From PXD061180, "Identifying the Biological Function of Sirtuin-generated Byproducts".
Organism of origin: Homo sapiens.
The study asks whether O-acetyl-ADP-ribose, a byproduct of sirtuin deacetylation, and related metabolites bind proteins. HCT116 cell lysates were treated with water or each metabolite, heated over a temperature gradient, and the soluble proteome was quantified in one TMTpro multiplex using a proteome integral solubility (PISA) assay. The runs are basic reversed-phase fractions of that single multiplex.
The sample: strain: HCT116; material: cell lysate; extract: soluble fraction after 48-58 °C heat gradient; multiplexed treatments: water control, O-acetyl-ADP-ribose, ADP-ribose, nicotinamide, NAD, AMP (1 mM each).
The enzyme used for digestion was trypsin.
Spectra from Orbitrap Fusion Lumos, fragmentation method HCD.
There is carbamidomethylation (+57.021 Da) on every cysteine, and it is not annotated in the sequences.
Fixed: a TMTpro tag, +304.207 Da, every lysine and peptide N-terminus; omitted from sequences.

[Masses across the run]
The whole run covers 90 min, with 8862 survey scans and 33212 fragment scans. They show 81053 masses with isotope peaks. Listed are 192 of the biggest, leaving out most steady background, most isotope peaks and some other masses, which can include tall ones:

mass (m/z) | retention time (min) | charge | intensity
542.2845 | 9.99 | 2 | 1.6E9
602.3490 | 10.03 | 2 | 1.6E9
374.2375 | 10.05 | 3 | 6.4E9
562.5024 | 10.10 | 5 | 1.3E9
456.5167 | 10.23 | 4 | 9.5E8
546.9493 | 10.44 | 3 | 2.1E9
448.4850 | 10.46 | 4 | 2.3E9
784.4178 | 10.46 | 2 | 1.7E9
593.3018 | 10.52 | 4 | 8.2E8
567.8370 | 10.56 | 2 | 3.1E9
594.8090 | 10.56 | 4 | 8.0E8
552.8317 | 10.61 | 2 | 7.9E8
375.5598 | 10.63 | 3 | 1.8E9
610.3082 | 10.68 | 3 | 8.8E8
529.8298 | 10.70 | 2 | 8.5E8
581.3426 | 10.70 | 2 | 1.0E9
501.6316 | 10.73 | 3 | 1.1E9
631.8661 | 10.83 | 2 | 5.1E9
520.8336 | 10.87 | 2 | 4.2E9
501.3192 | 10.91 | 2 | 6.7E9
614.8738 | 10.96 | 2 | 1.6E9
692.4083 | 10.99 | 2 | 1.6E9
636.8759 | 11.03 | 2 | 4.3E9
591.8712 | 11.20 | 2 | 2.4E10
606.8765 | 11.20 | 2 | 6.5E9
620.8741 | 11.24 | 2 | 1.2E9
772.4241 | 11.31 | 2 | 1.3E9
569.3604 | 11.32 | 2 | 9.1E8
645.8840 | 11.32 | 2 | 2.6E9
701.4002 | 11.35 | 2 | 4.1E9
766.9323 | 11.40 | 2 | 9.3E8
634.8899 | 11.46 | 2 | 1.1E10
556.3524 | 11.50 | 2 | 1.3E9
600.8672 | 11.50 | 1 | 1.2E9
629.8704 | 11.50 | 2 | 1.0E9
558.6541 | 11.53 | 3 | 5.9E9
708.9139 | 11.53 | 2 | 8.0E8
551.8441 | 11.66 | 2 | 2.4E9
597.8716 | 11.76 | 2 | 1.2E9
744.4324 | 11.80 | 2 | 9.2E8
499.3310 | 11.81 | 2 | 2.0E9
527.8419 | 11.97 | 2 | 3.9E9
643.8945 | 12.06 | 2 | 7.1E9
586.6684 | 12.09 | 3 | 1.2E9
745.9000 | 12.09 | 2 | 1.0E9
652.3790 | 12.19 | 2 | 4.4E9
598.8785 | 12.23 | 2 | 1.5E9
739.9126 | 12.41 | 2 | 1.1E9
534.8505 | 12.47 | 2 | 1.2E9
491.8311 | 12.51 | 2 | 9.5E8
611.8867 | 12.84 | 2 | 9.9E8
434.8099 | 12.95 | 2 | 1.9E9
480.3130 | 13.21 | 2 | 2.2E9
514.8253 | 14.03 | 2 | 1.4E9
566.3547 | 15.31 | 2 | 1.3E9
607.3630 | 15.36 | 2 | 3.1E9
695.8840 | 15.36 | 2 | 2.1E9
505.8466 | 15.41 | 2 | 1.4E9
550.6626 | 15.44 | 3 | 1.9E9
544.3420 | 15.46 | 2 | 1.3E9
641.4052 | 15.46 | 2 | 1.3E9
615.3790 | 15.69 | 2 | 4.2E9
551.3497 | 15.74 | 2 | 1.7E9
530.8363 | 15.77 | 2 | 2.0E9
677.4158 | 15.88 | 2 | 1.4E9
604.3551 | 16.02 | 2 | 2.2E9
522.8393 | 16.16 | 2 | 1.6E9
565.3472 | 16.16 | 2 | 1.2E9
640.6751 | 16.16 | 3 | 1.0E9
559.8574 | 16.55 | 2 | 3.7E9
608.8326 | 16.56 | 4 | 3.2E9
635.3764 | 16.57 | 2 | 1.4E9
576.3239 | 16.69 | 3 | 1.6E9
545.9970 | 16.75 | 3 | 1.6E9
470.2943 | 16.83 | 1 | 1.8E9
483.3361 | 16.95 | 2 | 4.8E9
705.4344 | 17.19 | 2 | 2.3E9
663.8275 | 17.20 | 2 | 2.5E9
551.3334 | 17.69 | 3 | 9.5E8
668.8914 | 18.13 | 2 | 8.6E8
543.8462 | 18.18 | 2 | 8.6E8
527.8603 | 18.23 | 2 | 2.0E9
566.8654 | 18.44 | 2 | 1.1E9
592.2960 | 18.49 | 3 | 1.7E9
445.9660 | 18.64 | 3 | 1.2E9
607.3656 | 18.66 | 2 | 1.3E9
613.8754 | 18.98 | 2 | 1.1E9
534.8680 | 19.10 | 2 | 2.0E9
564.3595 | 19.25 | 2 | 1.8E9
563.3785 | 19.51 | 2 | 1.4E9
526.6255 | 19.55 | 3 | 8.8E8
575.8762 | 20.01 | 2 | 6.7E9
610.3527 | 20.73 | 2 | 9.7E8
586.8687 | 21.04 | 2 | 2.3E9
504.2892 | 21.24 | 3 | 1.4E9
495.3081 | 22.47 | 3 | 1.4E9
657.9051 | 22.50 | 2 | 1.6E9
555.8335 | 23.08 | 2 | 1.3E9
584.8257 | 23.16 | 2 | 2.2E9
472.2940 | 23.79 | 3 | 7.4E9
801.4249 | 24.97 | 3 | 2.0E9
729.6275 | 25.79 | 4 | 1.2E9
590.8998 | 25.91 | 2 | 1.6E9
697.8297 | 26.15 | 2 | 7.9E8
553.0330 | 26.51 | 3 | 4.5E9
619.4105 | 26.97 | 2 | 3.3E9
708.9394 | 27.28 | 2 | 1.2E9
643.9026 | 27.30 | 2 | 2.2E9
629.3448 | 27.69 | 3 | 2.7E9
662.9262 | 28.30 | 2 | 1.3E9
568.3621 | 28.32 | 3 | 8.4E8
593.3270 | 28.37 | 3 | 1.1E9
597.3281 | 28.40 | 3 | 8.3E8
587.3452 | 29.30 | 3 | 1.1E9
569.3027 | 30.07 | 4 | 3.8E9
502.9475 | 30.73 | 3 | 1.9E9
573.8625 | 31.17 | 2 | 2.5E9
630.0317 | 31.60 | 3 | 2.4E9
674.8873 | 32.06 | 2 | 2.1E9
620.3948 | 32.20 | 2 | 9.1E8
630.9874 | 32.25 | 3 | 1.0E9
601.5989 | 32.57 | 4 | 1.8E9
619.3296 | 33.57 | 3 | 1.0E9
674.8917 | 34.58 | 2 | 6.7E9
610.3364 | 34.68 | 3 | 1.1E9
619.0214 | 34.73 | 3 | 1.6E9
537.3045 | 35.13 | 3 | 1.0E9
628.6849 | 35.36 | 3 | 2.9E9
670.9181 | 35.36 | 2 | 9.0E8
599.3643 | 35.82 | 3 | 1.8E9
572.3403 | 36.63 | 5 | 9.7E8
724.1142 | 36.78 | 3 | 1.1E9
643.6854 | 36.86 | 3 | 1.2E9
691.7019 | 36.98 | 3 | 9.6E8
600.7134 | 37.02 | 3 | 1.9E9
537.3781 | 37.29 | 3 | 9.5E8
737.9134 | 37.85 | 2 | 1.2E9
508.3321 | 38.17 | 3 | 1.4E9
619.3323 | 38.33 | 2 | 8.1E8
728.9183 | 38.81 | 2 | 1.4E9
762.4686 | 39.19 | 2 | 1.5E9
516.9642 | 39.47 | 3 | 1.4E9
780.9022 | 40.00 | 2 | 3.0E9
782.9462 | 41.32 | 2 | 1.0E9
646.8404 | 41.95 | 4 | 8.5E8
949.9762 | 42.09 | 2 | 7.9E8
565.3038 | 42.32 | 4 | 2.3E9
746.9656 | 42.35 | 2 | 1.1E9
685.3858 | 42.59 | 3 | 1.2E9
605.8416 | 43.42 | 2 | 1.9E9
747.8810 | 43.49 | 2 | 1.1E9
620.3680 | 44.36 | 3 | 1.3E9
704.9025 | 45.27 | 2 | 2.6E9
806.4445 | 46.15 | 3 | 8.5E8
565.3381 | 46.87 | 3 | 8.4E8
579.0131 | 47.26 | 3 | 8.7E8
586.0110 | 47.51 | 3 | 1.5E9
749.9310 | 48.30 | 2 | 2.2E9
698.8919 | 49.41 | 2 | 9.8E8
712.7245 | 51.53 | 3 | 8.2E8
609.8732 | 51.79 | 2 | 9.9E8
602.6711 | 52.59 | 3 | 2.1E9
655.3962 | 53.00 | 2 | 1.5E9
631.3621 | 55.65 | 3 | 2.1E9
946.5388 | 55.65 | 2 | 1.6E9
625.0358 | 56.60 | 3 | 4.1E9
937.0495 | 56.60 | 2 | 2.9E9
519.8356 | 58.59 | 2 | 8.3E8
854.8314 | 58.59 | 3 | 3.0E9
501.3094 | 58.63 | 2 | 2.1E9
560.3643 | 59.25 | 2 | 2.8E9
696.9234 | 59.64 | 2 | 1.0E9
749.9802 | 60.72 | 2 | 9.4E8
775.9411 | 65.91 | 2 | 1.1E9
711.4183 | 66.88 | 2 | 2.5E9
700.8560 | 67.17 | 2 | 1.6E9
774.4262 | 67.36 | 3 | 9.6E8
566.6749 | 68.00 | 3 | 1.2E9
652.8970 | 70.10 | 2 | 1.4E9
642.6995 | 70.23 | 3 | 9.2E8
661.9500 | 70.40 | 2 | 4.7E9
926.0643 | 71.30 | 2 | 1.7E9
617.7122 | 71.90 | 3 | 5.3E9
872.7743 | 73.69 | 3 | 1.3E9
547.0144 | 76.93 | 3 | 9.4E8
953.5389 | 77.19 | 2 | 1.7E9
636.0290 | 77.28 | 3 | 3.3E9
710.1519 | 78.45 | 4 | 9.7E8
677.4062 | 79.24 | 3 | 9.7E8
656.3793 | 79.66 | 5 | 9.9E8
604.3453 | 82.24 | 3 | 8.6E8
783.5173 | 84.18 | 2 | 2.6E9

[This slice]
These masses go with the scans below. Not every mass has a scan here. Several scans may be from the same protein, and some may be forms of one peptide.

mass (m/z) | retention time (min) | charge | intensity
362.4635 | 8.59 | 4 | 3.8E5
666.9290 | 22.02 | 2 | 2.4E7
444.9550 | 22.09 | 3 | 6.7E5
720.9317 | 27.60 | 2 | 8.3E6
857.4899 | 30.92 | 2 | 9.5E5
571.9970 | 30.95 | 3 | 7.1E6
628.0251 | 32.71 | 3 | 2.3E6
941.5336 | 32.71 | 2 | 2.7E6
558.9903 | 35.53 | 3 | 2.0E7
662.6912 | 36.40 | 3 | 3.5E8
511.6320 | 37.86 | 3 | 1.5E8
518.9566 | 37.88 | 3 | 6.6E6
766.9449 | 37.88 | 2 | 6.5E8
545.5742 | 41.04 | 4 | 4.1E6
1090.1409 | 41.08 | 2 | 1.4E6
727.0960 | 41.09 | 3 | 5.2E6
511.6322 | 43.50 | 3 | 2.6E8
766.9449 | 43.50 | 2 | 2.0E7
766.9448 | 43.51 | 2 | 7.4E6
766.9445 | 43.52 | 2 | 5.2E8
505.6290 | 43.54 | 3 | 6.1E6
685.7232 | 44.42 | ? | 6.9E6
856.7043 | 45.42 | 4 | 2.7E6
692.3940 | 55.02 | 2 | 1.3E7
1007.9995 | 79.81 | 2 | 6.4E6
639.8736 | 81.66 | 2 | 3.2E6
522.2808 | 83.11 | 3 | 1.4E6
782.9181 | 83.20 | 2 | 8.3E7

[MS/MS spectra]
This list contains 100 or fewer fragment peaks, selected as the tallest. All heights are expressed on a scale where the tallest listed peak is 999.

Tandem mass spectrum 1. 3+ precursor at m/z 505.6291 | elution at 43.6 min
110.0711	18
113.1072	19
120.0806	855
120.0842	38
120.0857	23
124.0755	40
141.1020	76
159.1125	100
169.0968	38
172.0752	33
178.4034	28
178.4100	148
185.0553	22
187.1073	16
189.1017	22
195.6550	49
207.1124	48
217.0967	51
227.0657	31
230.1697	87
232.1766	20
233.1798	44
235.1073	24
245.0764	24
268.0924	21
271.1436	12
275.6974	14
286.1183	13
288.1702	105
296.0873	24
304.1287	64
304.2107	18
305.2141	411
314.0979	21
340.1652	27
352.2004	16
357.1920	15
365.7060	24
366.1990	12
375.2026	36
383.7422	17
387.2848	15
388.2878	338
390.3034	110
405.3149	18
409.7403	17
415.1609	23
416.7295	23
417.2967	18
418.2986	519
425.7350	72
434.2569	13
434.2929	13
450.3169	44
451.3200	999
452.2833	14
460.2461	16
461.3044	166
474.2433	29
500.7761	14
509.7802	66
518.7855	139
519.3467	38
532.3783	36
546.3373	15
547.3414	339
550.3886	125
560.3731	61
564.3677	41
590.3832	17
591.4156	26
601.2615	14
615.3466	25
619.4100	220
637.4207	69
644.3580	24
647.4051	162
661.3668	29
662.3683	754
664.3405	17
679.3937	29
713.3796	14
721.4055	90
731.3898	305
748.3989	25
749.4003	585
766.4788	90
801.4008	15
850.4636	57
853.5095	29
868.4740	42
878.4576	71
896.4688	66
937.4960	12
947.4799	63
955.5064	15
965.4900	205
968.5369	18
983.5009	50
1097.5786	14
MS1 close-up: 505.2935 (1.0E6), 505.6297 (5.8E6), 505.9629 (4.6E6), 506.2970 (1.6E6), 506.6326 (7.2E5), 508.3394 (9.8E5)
Identified fragments: 451.3200 y1 +K | 550.3886 y2 +V | 275.6974 y2(2+) | 619.4100 y3 +S(-h2o) | 766.4788 y4 +F | 383.7422 y4(2+) | 853.5095 y5 +S | 968.5369 y6 +D | 1097.5786 y7 +E | 418.2986 b1 +I | 547.3414 b2 +E | 662.3683 b3 +D | 749.4003 b4 +S | 896.4688 b5 +F | 965.4900 b6 +S(-h2o) | 434.2929 y1-NH3 | 532.3783 y2-H2O | 644.3580 b3-H2O | 731.3898 b4-H2O | 878.4576 b5-H2O | 947.4799 b6-H2O | 390.3034 a1 | 519.3467 a2 | 721.4055 a4 | 868.4740 a5 | 937.4960 a6 | 141.1020 internal S(-h2o)V-CO | 169.0968 internal S(-h2o)V | 189.1017 internal FS(-h2o)-CO | 207.1124 internal SF-CO | 217.0967 internal FS(-h2o) | 227.0657 internal ED-H2O | 235.1073 internal SF | 245.0764 internal ED | 286.1183 internal SFS(-h2o)-H2O | 304.1287 internal SFS(-h2o) | 120.0806 immonium F | 305.2141 cleaved tag
Candidate: IEDSFS(-h2o)VK (probable)
From: Antithrombin-III (SERPINC1, P41361, Bos taurus), a common contaminant

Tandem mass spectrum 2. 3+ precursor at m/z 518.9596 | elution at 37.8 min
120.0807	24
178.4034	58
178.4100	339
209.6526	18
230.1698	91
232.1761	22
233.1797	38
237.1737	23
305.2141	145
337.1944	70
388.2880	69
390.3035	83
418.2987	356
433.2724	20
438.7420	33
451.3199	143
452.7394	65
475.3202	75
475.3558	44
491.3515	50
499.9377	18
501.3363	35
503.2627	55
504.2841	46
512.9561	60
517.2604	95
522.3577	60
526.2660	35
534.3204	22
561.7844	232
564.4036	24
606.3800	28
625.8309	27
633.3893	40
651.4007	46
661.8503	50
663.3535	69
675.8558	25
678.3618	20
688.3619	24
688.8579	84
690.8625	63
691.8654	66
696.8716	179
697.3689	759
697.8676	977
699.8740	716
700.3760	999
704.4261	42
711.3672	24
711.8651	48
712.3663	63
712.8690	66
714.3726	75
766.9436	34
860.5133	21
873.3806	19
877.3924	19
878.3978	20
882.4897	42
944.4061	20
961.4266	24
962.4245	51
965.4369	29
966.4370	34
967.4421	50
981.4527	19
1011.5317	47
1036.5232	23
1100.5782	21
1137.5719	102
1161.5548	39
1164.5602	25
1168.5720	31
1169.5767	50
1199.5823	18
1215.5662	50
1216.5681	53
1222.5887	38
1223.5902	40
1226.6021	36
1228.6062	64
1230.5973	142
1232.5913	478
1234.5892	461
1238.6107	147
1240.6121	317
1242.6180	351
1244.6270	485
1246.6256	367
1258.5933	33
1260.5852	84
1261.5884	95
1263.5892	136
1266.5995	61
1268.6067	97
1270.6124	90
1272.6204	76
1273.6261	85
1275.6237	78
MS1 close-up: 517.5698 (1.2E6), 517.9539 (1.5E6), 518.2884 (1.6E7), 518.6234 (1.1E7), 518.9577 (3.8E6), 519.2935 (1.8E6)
Identified fragments: 451.3199 y1 +K | 522.3577 y2 +A | 337.1944 y3(2+) +E(na) | 1036.5232 y6 +SFE | 1137.5719 y7 +T | 418.2987 b1 +I | 606.3800 b3 +TS | 882.4897 b5 +FE | 501.3363 b2-H2O | 390.3035 a1 | 491.3515 a2 | 512.9561 prec-H2O(3+) | 120.0807 immonium F | 305.2141 cleaved tag
Candidate: ITSFEEAK, carrying a sodium ion in place of a proton (+21.982 Da) at an undetermined site (uncertain)
From: Protein phosphatase 3 catalytic subunit alpha (PPP3CA, Q08209), if the peptide is right

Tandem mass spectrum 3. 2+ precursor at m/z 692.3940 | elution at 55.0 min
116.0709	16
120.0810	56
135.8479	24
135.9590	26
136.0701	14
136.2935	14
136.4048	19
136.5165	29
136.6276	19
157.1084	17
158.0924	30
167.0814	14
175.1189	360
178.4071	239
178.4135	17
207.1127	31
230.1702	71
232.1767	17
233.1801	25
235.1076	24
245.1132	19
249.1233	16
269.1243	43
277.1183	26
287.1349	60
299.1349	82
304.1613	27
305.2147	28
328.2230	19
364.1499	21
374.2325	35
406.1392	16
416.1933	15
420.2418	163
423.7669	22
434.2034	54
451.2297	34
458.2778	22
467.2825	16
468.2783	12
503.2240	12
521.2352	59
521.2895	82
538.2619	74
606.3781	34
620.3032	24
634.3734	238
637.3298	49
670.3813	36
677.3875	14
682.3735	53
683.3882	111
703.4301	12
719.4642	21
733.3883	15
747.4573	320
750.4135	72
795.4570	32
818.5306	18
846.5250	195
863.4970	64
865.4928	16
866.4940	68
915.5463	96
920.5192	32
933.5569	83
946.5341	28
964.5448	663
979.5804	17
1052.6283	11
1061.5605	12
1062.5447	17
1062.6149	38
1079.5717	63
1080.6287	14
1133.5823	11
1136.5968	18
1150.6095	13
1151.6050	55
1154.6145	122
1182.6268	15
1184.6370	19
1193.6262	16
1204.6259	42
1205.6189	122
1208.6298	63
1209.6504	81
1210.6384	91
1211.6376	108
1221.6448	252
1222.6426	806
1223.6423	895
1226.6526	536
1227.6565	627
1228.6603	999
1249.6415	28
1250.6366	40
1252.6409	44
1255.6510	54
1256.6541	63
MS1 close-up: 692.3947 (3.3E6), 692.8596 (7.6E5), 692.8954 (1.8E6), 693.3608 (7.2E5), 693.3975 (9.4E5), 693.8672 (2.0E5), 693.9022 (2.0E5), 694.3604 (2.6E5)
Identified fragments: 175.1189 y1 +R | 304.1613 y2 +E | 451.2297 y3 +F | 538.2619 y4 +S | 637.3298 y5 +V | 750.4135 y6 +L | 863.4970 y7 +I | 964.5448 y8 +T | 420.2418 b1 +D | 521.2895 b2 +T | 634.3734 b3 +I | 747.4573 b4 +L | 846.5250 b5 +V | 933.5569 b6 +S | 1080.6287 b7 +F | 157.1084 y1-H2O | 158.0924 y1-NH3 | 287.1349 y2-NH3 | 434.2034 y3-NH3 | 521.2352 y4-NH3 | 620.3032 y5-NH3 | 733.3883 y6-NH3 | 946.5341 y8-H2O | 915.5463 b6-H2O | 1062.6149 b7-H2O | 606.3781 a3 | 719.4642 a4 | 818.5306 a5 | 1052.6283 a7 | 683.3882 prec-H2O(2+) | 328.2230 internal TIL | 364.1499 internal SFE | 120.0810 immonium F | 305.2147 cleaved tag
Candidate: DTILVSFER (secure)
From: Mitogen-activated protein kinase kinase kinase kinase 2 (MAP4K2, Q12851)

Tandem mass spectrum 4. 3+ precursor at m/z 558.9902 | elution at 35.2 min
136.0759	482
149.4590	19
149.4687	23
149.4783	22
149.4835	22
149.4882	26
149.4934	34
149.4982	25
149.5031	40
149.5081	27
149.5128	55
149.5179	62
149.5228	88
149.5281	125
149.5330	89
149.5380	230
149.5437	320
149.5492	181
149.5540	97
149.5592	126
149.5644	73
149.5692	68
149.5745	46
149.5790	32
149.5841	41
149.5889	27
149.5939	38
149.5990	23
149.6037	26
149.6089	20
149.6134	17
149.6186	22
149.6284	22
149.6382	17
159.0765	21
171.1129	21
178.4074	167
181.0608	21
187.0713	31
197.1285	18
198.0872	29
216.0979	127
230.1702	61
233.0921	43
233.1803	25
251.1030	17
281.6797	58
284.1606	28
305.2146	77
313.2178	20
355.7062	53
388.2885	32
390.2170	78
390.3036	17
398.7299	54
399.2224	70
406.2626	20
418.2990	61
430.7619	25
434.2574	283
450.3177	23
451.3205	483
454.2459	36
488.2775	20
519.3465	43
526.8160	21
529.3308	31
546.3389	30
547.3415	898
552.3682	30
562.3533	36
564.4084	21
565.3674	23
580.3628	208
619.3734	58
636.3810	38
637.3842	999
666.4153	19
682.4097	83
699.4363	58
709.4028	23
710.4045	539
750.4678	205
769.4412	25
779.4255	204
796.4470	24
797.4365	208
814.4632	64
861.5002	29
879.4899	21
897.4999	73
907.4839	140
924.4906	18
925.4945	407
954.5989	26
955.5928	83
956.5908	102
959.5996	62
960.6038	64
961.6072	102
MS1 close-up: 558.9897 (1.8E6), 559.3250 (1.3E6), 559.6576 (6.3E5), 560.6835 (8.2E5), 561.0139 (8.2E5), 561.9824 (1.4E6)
Identified fragments: 451.3205 y1 +K | 580.3628 y2 +E | 637.3842 y3 +G | 750.4678 y4 +L | 434.2574 b1 +E | 547.3415 b2 +L | 710.4045 b3 +Y | 797.4365 b4 +S | 925.4945 b5 +Q | 562.3533 y2-H2O | 281.6797 y2-H2O(2+) | 619.3734 y3-H2O | 861.5002 y5-NH3 | 430.7619 y5-H2O(2+) | 529.3308 b2-H2O | 779.4255 b4-H2O | 907.4839 b5-H2O | 406.2626 a1 | 519.3465 a2 | 682.4097 a3 | 769.4412 a4 | 897.4999 a5 | 159.0765 internal GE-CO | 171.1129 internal LG | 187.0713 internal GE | 198.0872 internal SQ-H2O | 216.0979 internal SQ | 233.0921 internal YS-H2O | 251.1030 internal YS | 136.0759 immonium Y | 305.2146 cleaved tag
Candidate: ELYSQLGEK (secure)
From: Negative elongation factor B (NELFB, Q8WX92)

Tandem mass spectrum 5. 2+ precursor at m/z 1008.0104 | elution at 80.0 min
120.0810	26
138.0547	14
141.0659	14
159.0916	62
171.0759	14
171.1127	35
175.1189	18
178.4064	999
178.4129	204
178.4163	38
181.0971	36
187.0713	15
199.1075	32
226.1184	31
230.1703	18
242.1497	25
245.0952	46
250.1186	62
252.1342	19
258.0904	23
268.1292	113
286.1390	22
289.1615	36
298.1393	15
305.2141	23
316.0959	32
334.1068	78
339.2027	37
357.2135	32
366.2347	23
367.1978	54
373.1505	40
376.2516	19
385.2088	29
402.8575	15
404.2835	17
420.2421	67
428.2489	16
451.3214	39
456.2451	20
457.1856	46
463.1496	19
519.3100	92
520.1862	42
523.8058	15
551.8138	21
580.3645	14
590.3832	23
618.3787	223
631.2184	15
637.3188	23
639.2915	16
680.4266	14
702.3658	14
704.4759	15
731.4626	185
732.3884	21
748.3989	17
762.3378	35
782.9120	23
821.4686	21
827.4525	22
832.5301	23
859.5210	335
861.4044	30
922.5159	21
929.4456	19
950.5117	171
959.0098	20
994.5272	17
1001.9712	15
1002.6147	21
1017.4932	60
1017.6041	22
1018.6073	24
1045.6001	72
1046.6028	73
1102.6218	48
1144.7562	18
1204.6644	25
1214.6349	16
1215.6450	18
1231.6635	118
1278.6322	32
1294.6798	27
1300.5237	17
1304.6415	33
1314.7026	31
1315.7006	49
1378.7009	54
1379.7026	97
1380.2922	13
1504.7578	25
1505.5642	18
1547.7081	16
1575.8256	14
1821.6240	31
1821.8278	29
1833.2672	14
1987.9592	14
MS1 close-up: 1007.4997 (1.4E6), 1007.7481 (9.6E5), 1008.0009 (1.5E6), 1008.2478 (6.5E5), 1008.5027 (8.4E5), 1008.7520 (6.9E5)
Identified fragments: 637.3188 y6 | 420.2421 b1 +D | 519.3100 b2 +V | 618.3787 b3 +V | 731.4626 b4 +L | 859.5210 b5 +Q | 1045.6001 b6 +W | 1102.6218 b7 +G | 1231.6635 b8 +E | 1378.7009 b9 +M(ox) | 1214.6349 b8-NH3 | 1314.7026 b9-CH4SO | 590.3832 a3 | 1017.6041 a6 | 268.1292 internal PTS-H2O | 286.1390 internal PTS | 316.0959 internal GEM(ox)-H2O | 334.1068 internal GEM(ox) | 373.1505 internal WGE | 385.2088 internal PTSV | 456.2451 internal PTSVA | 520.1862 internal WGEM(ox) | 159.0916 immonium W | 305.2141 cleaved tag | 1018.6073 a6 iso1 | 1046.6028 b6 iso1 | 1215.6450 b8-NH3 iso1 | 1315.7006 b9-CH4SO iso1
Candidate: DVVLQWGEM(ox)PTSVAY (secure)
From: Misshapen-like kinase 1 (MINK1, Q8N4C8) (or a close relative)

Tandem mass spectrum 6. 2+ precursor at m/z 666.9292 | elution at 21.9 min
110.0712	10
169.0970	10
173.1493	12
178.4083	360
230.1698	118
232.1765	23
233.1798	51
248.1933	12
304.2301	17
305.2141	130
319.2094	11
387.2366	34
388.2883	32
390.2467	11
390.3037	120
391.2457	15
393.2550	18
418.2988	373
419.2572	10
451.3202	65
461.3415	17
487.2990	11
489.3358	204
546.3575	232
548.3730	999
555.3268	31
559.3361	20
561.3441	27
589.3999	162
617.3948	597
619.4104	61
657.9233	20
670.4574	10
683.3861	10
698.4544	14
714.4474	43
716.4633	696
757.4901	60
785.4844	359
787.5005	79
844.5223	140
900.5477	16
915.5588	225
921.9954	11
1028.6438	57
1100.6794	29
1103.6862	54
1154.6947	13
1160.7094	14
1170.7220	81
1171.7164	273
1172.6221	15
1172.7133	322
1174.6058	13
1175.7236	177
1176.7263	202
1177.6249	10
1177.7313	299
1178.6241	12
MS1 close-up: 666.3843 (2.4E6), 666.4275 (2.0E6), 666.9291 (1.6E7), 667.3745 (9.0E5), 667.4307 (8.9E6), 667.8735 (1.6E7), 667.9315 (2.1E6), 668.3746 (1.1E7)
Identified fragments: 451.3202 y1 +K | 548.3730 y2 +P | 619.4104 y3 +A | 716.4633 y4 +P | 787.5005 y5 +A | 844.5223 y6 +G | 915.5588 y7 +A | 418.2988 b1 +L | 489.3358 b2 +A | 546.3575 b3 +G | 617.3948 b4 +A | 714.4474 b5 +P | 785.4844 b6 +A | 698.4544 y4-H2O | 390.3037 a1 | 461.3415 a2 | 589.3999 a4 | 757.4901 a6 | 657.9233 prec-H2O(2+) | 169.0970 internal AP | 305.2141 cleaved tag
Candidate: LAGAPAPK (secure)
From: Glycerol-3-phosphate phosphatase (PGP, A6NDG6)

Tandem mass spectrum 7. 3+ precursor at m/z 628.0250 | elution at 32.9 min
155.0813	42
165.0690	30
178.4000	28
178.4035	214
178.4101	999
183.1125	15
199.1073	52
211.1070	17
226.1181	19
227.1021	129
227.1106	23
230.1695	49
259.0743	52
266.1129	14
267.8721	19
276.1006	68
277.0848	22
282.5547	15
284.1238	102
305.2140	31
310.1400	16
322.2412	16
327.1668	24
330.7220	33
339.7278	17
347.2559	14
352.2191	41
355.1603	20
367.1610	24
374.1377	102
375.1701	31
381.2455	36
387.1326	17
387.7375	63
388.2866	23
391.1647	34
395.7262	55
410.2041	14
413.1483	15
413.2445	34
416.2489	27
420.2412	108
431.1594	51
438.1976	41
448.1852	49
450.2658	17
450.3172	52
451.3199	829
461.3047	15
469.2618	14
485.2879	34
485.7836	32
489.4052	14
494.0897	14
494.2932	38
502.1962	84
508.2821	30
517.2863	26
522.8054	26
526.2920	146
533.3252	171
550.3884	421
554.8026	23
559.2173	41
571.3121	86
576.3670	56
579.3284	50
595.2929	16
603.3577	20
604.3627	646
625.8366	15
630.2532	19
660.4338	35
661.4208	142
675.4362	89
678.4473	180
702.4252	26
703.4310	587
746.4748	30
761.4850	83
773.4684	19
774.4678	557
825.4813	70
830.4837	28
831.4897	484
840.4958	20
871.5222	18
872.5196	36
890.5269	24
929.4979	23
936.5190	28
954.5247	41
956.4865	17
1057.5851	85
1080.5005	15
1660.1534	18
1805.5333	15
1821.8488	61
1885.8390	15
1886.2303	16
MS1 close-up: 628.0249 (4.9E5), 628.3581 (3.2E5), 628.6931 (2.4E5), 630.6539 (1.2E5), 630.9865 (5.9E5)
Identified fragments: 451.3199 y1 +K | 550.3884 y2 +V | 678.4473 y3 +Q | 339.7278 y3(2+) | 825.4813 y4 +M(ox) | 413.2445 y4(2+) | 954.5247 y5 +E | 526.2920 y6(2+) +P | 554.8026 y7(2+) +G | 420.2412 b1 +D | 533.3252 b2 +L | 604.3627 b3 +A | 703.4310 b4 +V | 774.4678 b5 +A | 831.4897 b6 +G | 1057.5851 b8 +PE | 660.4338 y3-H2O | 661.4208 y3-NH3 | 761.4850 y4-CH4SO | 381.2455 y4-CH4SO(2+) | 890.5269 y5-CH4SO | 936.5190 y5-H2O | 494.2932 y6-CH4SO(2+) | 517.2863 y6-H2O(2+) | 522.8054 y7-CH4SO(2+) | 576.3670 a3 | 675.4362 a4 | 746.4748 a5 | 155.0813 internal GP | 199.1073 internal PE-CO | 226.1181 internal AGP | 227.1021 internal PE | 259.0743 internal EM(ox)-H2O | 266.1129 internal GPE-H2O | 276.1006 internal M(ox)Q | 277.0848 internal EM(ox) | 284.1238 internal GPE | 355.1603 internal AGPE | 374.1377 internal PEM(ox) | 375.1701 internal M(ox)QV | 431.1594 internal GPEM(ox) | 502.1962 internal PEM(ox)Q | 305.2140 cleaved tag
Candidate: DLAVAGPEM(ox)QVK (secure)
From: Major vault protein (MVP, Q14764)

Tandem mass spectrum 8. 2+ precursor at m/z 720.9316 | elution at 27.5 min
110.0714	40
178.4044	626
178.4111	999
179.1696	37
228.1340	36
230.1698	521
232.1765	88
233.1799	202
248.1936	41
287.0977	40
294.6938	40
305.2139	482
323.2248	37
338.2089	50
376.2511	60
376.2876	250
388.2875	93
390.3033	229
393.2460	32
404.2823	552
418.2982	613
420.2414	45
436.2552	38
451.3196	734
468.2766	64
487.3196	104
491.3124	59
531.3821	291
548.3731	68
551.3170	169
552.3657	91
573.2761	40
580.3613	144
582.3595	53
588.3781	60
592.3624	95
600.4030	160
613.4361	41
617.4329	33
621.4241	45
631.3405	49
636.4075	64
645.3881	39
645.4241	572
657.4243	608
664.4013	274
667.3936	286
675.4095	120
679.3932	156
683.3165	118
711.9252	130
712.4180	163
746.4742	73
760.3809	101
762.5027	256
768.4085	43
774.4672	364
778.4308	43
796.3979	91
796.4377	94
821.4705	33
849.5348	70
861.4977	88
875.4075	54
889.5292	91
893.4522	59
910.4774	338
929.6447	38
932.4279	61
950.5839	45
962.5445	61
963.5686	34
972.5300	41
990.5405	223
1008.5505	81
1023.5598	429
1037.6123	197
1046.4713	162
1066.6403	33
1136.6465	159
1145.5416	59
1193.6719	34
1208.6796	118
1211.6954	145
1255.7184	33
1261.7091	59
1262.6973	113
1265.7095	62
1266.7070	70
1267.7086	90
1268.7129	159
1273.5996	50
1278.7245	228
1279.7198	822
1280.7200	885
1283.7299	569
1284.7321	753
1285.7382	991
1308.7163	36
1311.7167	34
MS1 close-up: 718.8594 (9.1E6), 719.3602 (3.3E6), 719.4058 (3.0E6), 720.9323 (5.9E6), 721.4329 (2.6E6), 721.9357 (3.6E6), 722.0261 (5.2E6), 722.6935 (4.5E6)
Identified fragments: 451.3196 y1 +K | 580.3613 y2 +E | 667.3936 y3 +S | 796.4377 y4 +E | 910.4774 y5 +N | 1023.5598 y6 +L | 418.2982 b1 +L | 531.3821 b2 +L | 645.4241 b3 +N | 774.4672 b4 +E | 861.4977 b5 +S | 990.5405 b6 +E | 778.4308 y4-H2O | 893.4522 y5-NH3 | 972.5300 b6-H2O | 390.3033 a1 | 617.4329 a3 | 746.4742 a4 | 962.5445 a6 | 711.9252 prec-H2O(2+) | 712.4180 prec-NH3(2+) | 305.2139 cleaved tag
Candidate: LLNESEK (secure)
From: Small kinetochore-associated protein (KNSTRN, Q9Y448) (or a close relative)
Further peaks fit a co-eluting peptide: VSTSPLTK (2+), giving 491.3124 b2 | 552.3657 y2 | 592.3624 b3 | 679.3932 b4 | 762.5027 y4 | 849.5348 y5 | 889.5292 b6 | 950.5839 y6 | 1037.6123 y7

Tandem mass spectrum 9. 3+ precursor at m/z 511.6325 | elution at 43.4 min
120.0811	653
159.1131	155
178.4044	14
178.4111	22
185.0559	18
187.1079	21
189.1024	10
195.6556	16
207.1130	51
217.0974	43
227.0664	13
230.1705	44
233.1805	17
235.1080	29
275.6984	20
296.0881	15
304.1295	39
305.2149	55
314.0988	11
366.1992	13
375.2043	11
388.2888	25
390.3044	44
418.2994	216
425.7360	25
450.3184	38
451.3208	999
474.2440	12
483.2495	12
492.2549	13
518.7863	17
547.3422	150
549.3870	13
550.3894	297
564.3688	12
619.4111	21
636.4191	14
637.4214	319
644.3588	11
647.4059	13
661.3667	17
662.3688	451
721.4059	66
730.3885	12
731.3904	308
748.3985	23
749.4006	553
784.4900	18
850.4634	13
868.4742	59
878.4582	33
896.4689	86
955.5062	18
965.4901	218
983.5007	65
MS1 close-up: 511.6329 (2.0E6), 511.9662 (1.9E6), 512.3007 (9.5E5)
Compared with scan 1, this peptide measures about 18.01 Da heavier. Recurring here: that scan's b1, b2, b3, b4, b5, y1, y2 and y2(2+). Moved by the same mass: that scan's b6 to 983.5007, y3 to 637.4214, y4 to 784.4900.
Identified fragments: 451.3208 y1 +K | 550.3894 y2 +V | 275.6984 y2(2+) | 637.4214 y3 +S | 784.4900 y4 +F | 418.2994 b1 +I | 547.3422 b2 +E | 662.3688 b3 +D | 749.4006 b4 +S | 896.4689 b5 +F | 983.5007 b6 +S | 619.4111 y3-H2O | 644.3588 b3-H2O | 731.3904 b4-H2O | 878.4582 b5-H2O | 965.4901 b6-H2O | 390.3044 a1 | 721.4059 a4 | 868.4742 a5 | 955.5062 a6 | 159.1131 internal SV-CO | 187.1079 internal SV | 207.1130 internal SF-CO | 217.0974 internal SF-H2O | 235.1080 internal SF | 120.0811 immonium F | 305.2149 cleaved tag
Candidate: IEDSFSVK (secure)
From: Antithrombin-III (SERPINC1, P41361, Bos taurus), a common contaminant

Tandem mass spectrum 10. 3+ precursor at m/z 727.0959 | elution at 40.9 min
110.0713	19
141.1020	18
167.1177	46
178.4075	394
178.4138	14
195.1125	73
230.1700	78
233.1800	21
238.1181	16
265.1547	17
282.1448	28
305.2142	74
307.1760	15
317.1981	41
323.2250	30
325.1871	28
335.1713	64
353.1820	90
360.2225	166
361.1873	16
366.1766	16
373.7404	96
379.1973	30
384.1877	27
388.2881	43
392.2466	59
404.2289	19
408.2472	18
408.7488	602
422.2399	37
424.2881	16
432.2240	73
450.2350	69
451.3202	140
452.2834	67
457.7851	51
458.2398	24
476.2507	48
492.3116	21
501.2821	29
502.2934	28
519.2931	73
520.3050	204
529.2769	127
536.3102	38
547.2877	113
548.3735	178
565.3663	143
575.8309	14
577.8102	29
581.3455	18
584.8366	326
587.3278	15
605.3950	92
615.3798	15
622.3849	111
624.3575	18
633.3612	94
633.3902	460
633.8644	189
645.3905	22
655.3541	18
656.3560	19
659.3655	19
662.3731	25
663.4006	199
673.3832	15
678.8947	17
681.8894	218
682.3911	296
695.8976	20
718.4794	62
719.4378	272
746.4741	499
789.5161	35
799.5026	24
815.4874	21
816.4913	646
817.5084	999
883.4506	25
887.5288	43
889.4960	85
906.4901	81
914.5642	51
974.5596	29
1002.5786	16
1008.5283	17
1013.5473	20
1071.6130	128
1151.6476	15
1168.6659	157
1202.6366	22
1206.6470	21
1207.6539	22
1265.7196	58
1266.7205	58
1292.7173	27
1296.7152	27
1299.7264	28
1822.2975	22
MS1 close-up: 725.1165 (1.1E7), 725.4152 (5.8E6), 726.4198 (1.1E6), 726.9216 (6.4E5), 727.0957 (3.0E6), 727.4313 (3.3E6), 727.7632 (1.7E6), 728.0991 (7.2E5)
Identified fragments: 451.3202 y1 +K | 565.3663 y2 +N | 622.3849 y3 +G | 719.4378 y4 +P | 360.2225 y4(2+) | 816.4913 y5 +P | 408.7488 y5(2+) | 887.5288 y6 +A | 974.5596 y7 +S | 1071.6130 y8 +P | 536.3102 y8(2+) | 1168.6659 y9 +P | 584.8366 y9(2+) | 1265.7196 y10 +P | 633.3612 y10(2+) | 681.8894 y11(2+) +P | 392.2466 b1 +S | 520.3050 b2 +Q | 633.3902 b3 +L | 746.4741 b4 +L | 817.5084 b5 +A | 914.5642 b6 +P | 1151.6476 y9-NH3 | 575.8309 y9-H2O(2+) | 624.3575 y10-H2O(2+) | 502.2934 b2-H2O | 615.3798 b3-H2O | 799.5026 b5-H2O | 492.3116 a2 | 605.3950 a3 | 718.4794 a4 | 789.5161 a5 | 167.1177 internal PP-CO | 195.1125 internal PP | 282.1448 internal PPS | 353.1820 internal PPSA | 366.1766 internal PPGN | 379.1973 internal PPPS | 450.2350 internal PPPSA | 476.2507 internal PPPPS | 547.2877 internal PPPPSA | 305.2142 cleaved tag | 682.3911 y11(2+) iso1 | 1266.7205 y10 iso1
Candidate: SQLLAPPPPSAPPGNK (secure)
From: YLP motif-containing protein 1 (YLPM1, P49750)

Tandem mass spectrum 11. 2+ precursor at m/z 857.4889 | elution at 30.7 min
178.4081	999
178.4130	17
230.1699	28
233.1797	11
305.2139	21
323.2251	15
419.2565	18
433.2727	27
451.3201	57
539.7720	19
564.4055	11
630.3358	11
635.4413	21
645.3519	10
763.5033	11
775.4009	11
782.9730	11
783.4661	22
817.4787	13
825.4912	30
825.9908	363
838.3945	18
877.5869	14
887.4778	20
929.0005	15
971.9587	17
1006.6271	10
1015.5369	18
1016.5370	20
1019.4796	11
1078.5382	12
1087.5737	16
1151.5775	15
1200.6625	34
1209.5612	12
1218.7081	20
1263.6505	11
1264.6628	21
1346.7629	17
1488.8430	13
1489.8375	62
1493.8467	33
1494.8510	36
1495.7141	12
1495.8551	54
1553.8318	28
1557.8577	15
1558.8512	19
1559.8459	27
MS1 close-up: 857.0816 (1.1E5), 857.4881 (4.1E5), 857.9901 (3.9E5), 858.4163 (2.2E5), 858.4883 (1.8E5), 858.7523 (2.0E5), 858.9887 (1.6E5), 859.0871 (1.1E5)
Identified fragments: 451.3201 y1 +K | 564.4055 y2 +L | 635.4413 y3 +A | 763.5033 y4 +Q | 433.2727 b1 +Q | 838.3945 b4 +M(ox)EE | 1263.6505 b8 | 645.3519 b3-CH4SO | 887.4778 b5-CH4SO | 1015.5369 b6-CH4SO | 825.4912 prec-CH4SO(2+) | 305.2139 cleaved tag | 1016.5370 b6-CH4SO iso1
Candidate: QM(ox)EELQALK (probable)
From: Small kinetochore-associated protein (KNSTRN, Q9Y448)

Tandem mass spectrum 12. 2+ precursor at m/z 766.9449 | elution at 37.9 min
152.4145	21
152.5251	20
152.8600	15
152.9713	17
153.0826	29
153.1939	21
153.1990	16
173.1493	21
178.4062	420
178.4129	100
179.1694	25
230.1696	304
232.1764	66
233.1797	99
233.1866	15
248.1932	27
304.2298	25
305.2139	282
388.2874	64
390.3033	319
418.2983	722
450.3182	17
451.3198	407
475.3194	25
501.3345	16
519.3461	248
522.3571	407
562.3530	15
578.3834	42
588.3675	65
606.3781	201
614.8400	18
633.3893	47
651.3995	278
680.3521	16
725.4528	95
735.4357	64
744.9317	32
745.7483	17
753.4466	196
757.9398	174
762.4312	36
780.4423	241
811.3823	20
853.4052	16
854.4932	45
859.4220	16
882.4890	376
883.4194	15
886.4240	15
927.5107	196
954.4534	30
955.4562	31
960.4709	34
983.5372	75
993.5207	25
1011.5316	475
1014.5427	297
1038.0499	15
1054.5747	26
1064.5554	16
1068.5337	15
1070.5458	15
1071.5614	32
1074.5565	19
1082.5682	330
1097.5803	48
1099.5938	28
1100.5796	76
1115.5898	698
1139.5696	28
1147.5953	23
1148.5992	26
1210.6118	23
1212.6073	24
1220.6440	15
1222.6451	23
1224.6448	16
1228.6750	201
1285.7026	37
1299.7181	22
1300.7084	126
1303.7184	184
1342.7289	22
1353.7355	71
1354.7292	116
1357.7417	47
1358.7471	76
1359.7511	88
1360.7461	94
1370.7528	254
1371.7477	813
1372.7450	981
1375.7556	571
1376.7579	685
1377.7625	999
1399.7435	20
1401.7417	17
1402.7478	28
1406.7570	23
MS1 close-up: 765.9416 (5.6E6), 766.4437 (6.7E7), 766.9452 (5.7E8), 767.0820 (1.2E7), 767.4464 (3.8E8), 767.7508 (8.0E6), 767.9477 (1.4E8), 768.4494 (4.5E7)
Identified fragments: 451.3198 y1 +K | 522.3571 y2 +A | 651.3995 y3 +E | 780.4423 y4 +E | 927.5107 y5 +F | 1014.5427 y6 +S | 1115.5898 y7 +T | 418.2983 b1 +I | 519.3461 b2 +T | 606.3781 b3 +S | 753.4466 b4 +F | 882.4890 b5 +E | 1011.5316 b6 +E | 1082.5682 b7 +A | 633.3893 y3-H2O | 762.4312 y4-H2O | 1097.5803 y7-H2O | 501.3345 b2-H2O | 588.3675 b3-H2O | 735.4357 b4-H2O | 993.5207 b6-H2O | 1064.5554 b7-H2O | 390.3033 a1 | 578.3834 a3 | 725.4528 a4 | 854.4932 a5 | 983.5372 a6 | 1054.5747 a7 | 757.9398 prec-H2O(2+) | 305.2139 cleaved tag
Candidate: ITSFEEAK (secure)
From: Protein phosphatase 3 catalytic subunit alpha (PPP3CA, Q08209)

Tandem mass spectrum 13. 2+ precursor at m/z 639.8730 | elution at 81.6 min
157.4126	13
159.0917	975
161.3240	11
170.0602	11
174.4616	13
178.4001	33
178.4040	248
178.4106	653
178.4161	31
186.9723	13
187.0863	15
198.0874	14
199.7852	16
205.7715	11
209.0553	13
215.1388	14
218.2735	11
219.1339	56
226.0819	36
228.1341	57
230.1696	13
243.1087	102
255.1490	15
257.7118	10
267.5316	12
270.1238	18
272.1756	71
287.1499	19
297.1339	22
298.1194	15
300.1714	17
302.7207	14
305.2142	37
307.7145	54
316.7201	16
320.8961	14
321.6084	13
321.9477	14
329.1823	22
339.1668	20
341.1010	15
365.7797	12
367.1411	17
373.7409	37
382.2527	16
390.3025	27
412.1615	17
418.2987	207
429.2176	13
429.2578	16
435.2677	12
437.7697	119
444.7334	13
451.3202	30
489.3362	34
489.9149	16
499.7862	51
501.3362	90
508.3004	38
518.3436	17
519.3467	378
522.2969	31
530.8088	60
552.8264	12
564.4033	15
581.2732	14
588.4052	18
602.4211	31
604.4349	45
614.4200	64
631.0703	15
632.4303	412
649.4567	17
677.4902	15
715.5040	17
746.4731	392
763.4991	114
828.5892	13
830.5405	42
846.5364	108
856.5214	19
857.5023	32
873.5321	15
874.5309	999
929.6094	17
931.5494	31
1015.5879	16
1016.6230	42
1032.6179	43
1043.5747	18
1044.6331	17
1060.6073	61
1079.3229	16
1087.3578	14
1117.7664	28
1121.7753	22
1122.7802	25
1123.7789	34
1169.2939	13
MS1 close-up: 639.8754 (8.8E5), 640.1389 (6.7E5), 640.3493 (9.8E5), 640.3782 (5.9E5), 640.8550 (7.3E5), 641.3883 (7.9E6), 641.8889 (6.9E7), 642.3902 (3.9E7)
Identified fragments: 219.1339 y2 +IS | 418.2987 b1 +L | 519.3467 b2 +T | 632.4303 b3 +I | 746.4731 b4 +N | 874.5309 b5 +Q | 1060.6073 b6 +W | 501.3362 b2-H2O | 614.4200 b3-H2O | 856.5214 b5-H2O | 857.5023 b5-NH3 | 1043.5747 b6-NH3 | 390.3025 a1 | 604.4349 a3 | 846.5364 a5 | 1032.6179 a6 | 215.1388 internal TI | 228.1341 internal IN | 243.1087 internal NQ | 272.1756 internal WI-CO | 300.1714 internal WI | 329.1823 internal TIN | 159.0917 immonium W | 305.2142 cleaved tag
Candidate: LTINQWIS (secure)
From: Antithrombin-III (SERPINC1, P41361, Bos taurus), a common contaminant

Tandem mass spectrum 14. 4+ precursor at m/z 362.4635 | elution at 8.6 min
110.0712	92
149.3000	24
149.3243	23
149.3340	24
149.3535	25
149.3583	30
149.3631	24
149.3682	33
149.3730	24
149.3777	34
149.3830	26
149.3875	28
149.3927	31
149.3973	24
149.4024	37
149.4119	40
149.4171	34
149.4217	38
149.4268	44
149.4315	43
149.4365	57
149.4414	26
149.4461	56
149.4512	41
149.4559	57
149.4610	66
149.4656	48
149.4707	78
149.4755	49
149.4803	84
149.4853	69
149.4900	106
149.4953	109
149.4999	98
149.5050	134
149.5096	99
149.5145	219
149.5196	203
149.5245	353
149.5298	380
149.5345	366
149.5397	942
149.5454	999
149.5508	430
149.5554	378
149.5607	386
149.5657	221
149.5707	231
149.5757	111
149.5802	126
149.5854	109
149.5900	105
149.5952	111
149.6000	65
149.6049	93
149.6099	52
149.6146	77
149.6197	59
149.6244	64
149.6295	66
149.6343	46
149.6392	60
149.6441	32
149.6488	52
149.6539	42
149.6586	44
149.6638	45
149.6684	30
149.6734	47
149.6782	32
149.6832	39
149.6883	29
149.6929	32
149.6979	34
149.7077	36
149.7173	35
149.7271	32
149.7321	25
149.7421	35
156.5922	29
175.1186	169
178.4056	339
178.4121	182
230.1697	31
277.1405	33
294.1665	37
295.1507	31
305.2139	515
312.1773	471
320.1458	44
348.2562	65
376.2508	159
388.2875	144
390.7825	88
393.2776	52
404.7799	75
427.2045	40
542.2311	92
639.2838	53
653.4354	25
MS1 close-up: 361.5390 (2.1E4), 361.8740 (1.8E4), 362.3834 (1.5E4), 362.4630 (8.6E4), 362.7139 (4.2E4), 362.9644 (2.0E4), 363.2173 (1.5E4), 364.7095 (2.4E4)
Identified fragments: 175.1186 y1 +R | 312.1773 y2 +H | 156.5922 y2(2+) | 427.2045 y3 +D | 542.2311 y4 +D | 639.2838 y5 +P | 320.1458 y5(2+) | 376.2508 b1 +A | 404.7799 b2(2+) +K | 294.1665 y2-H2O | 295.1507 y2-NH3 | 348.2562 a1 | 110.0712 immonium H | 305.2139 cleaved tag
Candidate: AKPDDHR (probable)
From: Misshapen-like kinase 1 (MINK1, Q8N4C8)

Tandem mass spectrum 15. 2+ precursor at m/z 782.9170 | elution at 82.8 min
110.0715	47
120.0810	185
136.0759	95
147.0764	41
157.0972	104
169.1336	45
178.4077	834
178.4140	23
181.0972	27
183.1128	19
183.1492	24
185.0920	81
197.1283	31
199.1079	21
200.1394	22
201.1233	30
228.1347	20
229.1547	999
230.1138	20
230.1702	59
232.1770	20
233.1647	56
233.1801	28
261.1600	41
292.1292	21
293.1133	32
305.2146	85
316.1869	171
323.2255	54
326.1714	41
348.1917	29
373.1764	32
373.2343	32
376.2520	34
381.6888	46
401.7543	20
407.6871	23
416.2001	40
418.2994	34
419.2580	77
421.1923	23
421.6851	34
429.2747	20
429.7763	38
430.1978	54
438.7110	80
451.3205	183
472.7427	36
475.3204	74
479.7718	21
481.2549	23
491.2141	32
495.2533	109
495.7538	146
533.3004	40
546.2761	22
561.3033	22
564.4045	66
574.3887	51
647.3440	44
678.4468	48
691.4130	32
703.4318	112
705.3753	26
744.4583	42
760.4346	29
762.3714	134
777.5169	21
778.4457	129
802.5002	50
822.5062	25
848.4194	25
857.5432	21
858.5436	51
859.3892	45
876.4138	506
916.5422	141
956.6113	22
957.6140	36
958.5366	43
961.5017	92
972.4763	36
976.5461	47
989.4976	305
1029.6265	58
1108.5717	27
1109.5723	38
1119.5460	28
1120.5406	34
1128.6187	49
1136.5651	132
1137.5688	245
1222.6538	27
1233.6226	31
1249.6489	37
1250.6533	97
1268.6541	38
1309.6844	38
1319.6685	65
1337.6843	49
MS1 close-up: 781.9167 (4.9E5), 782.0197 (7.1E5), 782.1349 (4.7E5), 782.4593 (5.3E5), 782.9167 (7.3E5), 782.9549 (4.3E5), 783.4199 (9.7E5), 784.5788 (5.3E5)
Identified fragments: 229.1547 y2 +PL | 316.1869 y3 +S | 429.2747 y4 +L | 419.2580 b1 +N | 533.3004 b2 +N | 647.3440 b3 +N | 762.3714 b4 +D | 876.4138 b5 +N | 989.4976 b6 +I | 1136.5651 b7 +F | 1249.6489 b8 +L | 859.3892 b5-NH3 | 972.4763 b6-NH3 | 1119.5460 b7-NH3 | 848.4194 a5 | 961.5017 a6 | 1108.5717 a7 | 348.1917 internal FLS | 120.0810 immonium F | 305.2146 cleaved tag | 1120.5406 b7-NH3 iso1
Candidate: NNNDNIFLSPL (secure)
From: Antithrombin-III (SERPINC1, P41361, Bos taurus), a common contaminant

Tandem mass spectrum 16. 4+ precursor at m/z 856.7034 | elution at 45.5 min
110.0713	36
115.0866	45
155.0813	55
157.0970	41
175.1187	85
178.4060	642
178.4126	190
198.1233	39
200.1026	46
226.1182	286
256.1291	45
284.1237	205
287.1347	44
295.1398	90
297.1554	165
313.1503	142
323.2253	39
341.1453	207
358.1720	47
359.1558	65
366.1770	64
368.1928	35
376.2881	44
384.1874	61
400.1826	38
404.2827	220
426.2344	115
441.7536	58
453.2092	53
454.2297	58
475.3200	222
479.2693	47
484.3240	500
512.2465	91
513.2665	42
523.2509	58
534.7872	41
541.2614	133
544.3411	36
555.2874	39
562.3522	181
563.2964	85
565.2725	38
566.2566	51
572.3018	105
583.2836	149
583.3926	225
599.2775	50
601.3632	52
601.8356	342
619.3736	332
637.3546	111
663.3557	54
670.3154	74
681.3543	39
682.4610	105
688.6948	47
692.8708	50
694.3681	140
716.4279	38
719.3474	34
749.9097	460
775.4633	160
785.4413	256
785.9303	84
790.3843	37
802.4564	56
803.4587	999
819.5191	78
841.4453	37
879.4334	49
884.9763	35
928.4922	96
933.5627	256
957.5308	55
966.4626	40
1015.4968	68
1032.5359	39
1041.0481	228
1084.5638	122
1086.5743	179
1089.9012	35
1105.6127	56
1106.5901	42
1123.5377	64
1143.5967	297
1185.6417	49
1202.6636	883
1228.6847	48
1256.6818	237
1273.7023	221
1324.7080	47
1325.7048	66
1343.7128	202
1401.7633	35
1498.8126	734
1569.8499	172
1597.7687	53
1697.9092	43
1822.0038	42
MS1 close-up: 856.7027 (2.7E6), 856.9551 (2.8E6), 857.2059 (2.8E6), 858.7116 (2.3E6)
Identified fragments: 175.1187 y1 +R | 484.3240 y4 +PVL | 583.3926 y5 +V | 682.4610 y6 +V | 819.5191 y7 +H | 933.5627 y8 +N | 1105.6127 y10 +GD | 1202.6636 y11 +P | 601.8356 y11(2+) | 1273.7023 y12 +A | 637.3546 y12(2+) | 1401.7633 y13 +Q | 1498.8126 y14 +P | 749.9097 y14(2+) | 1569.8499 y15 +A | 1697.9092 y16 +Q | 884.9763 y17(2+) +A | 928.4922 y18(2+) +S | 1041.0481 y20(2+) +PQ | 694.3681 y20(3+) | 1084.5638 y21(2+) +S | 404.2827 b1 +V | 475.3200 b2 +A | 562.3522 b3 +S | 619.3736 b4 +G | 716.4279 b5 +P | 803.4587 b6 +S | 957.5308 b8 +PG | 1086.5743 b9 +E | 1143.5967 b10 +G | 1256.6818 b11 +I | 1343.7128 b12 +S | 1185.6417 y11-NH3 | 692.8708 y13-NH3(2+) | 1032.5359 y20-NH3(2+) | 544.3411 b3-H2O | 601.3632 b4-H2O | 1325.7048 b12-H2O | 376.2881 a1 | 775.4633 a6 | 1228.6847 a11 | 155.0813 internal GP | 198.1233 internal PQ-CO | 200.1026 internal AQ | 226.1182 internal PQ | 284.1237 internal PGE | 287.1347 internal QSA | 295.1398 internal SPQ-H2O | 297.1554 internal QAP | 313.1503 internal SPQ | 341.1453 internal PGEG | 358.1720 internal SAQA | 368.1928 internal AQAP | 384.1874 internal PQSA | 400.1826 internal SPQS | 426.2344 internal ISPQ | 454.2297 internal PGEGI | 512.2465 internal PQSAQ | 541.2614 internal PGEGIS | 566.2566 internal PQAPGD | 583.2836 internal PQSAQA | 110.0713 immonium H
Candidate: VASGPSPGEGISPQSAQAPQAPGDNHVVPVLR (secure)
From: Major vault protein (MVP, Q14764)

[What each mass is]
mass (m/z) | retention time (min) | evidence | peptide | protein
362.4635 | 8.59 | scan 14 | AKPDDHR | MINK1
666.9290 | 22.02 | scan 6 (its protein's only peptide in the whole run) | LAGAPAPK | PGP (rests on one peptide)
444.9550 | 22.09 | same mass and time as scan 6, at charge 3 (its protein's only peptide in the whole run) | LAGAPAPK | PGP (rests on one peptide)
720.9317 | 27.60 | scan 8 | LLNESEK | KNSTRN (or a close relative)
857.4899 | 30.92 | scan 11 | QM(ox)EELQALK | KNSTRN
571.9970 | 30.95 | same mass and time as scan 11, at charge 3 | QM(ox)EELQALK | KNSTRN
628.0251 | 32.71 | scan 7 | DLAVAGPEM(ox)QVK | MVP
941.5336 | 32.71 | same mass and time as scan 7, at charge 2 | DLAVAGPEM(ox)QVK | MVP
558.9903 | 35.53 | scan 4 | ELYSQLGEK | NELFB
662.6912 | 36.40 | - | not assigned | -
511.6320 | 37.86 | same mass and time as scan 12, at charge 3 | ITSFEEAK | PPP3CA
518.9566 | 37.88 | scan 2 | ITSFEEAK plus a sodium ion in place of a proton (+21.982 Da), site not determined (only a guess) | PPP3CA, if the peptide is right
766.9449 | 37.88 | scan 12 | ITSFEEAK | PPP3CA
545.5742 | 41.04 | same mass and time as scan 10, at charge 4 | SQLLAPPPPSAPPGNK | YLPM1
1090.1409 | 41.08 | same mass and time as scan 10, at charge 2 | SQLLAPPPPSAPPGNK | YLPM1
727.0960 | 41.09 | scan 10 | SQLLAPPPPSAPPGNK | YLPM1
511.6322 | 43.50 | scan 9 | IEDSFSVK | SERPINC1 of Bos taurus, a contaminant
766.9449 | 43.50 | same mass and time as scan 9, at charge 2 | IEDSFSVK | SERPINC1 of Bos taurus, a contaminant
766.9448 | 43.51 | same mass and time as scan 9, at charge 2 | IEDSFSVK | SERPINC1 of Bos taurus, a contaminant
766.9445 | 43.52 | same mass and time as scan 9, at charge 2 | IEDSFSVK | SERPINC1 of Bos taurus, a contaminant
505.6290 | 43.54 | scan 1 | IEDSFS(-h2o)VK | SERPINC1 of Bos taurus, a contaminant
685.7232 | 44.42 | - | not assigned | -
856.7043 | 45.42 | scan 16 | VASGPSPGEGISPQSAQAPQAPGDNHVVPVLR | MVP
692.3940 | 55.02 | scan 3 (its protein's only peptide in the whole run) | DTILVSFER | MAP4K2 (rests on one peptide)
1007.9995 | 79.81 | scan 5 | DVVLQWGEM(ox)PTSVAY | MINK1 (or a close relative)
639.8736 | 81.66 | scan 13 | LTINQWIS | SERPINC1 of Bos taurus, a contaminant
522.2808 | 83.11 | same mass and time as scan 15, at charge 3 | NNNDNIFLSPL | SERPINC1 of Bos taurus, a contaminant
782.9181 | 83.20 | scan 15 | NNNDNIFLSPL | SERPINC1 of Bos taurus, a contaminant

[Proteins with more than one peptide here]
- Scans 1, 9, 13 and 15: 3 peptides of Antithrombin-III (SERPINC1, P41361, Bos taurus), a common contaminant. These scans cover residues 104-114, 217-224 and 358-365 of its 465 residues.
- Scans 5 and 14: 2 peptides of Misshapen-like kinase 1 (MINK1, Q8N4C8). These scans cover residues 787-793 and 1246-1260 of its 1332 residues. 1 of the peptides could also come from a close relative.
- Scans 7 and 16: 2 peptides of Major vault protein (MVP, Q14764). These scans cover residues 809-820 and 862-893 of its 893 residues.
- Scans 8 and 11: 2 peptides of Small kinetochore-associated protein (KNSTRN, Q9Y448). These scans cover residues 54-60 and 269-277 of its 316 residues. 1 of the peptides could also come from a close relative.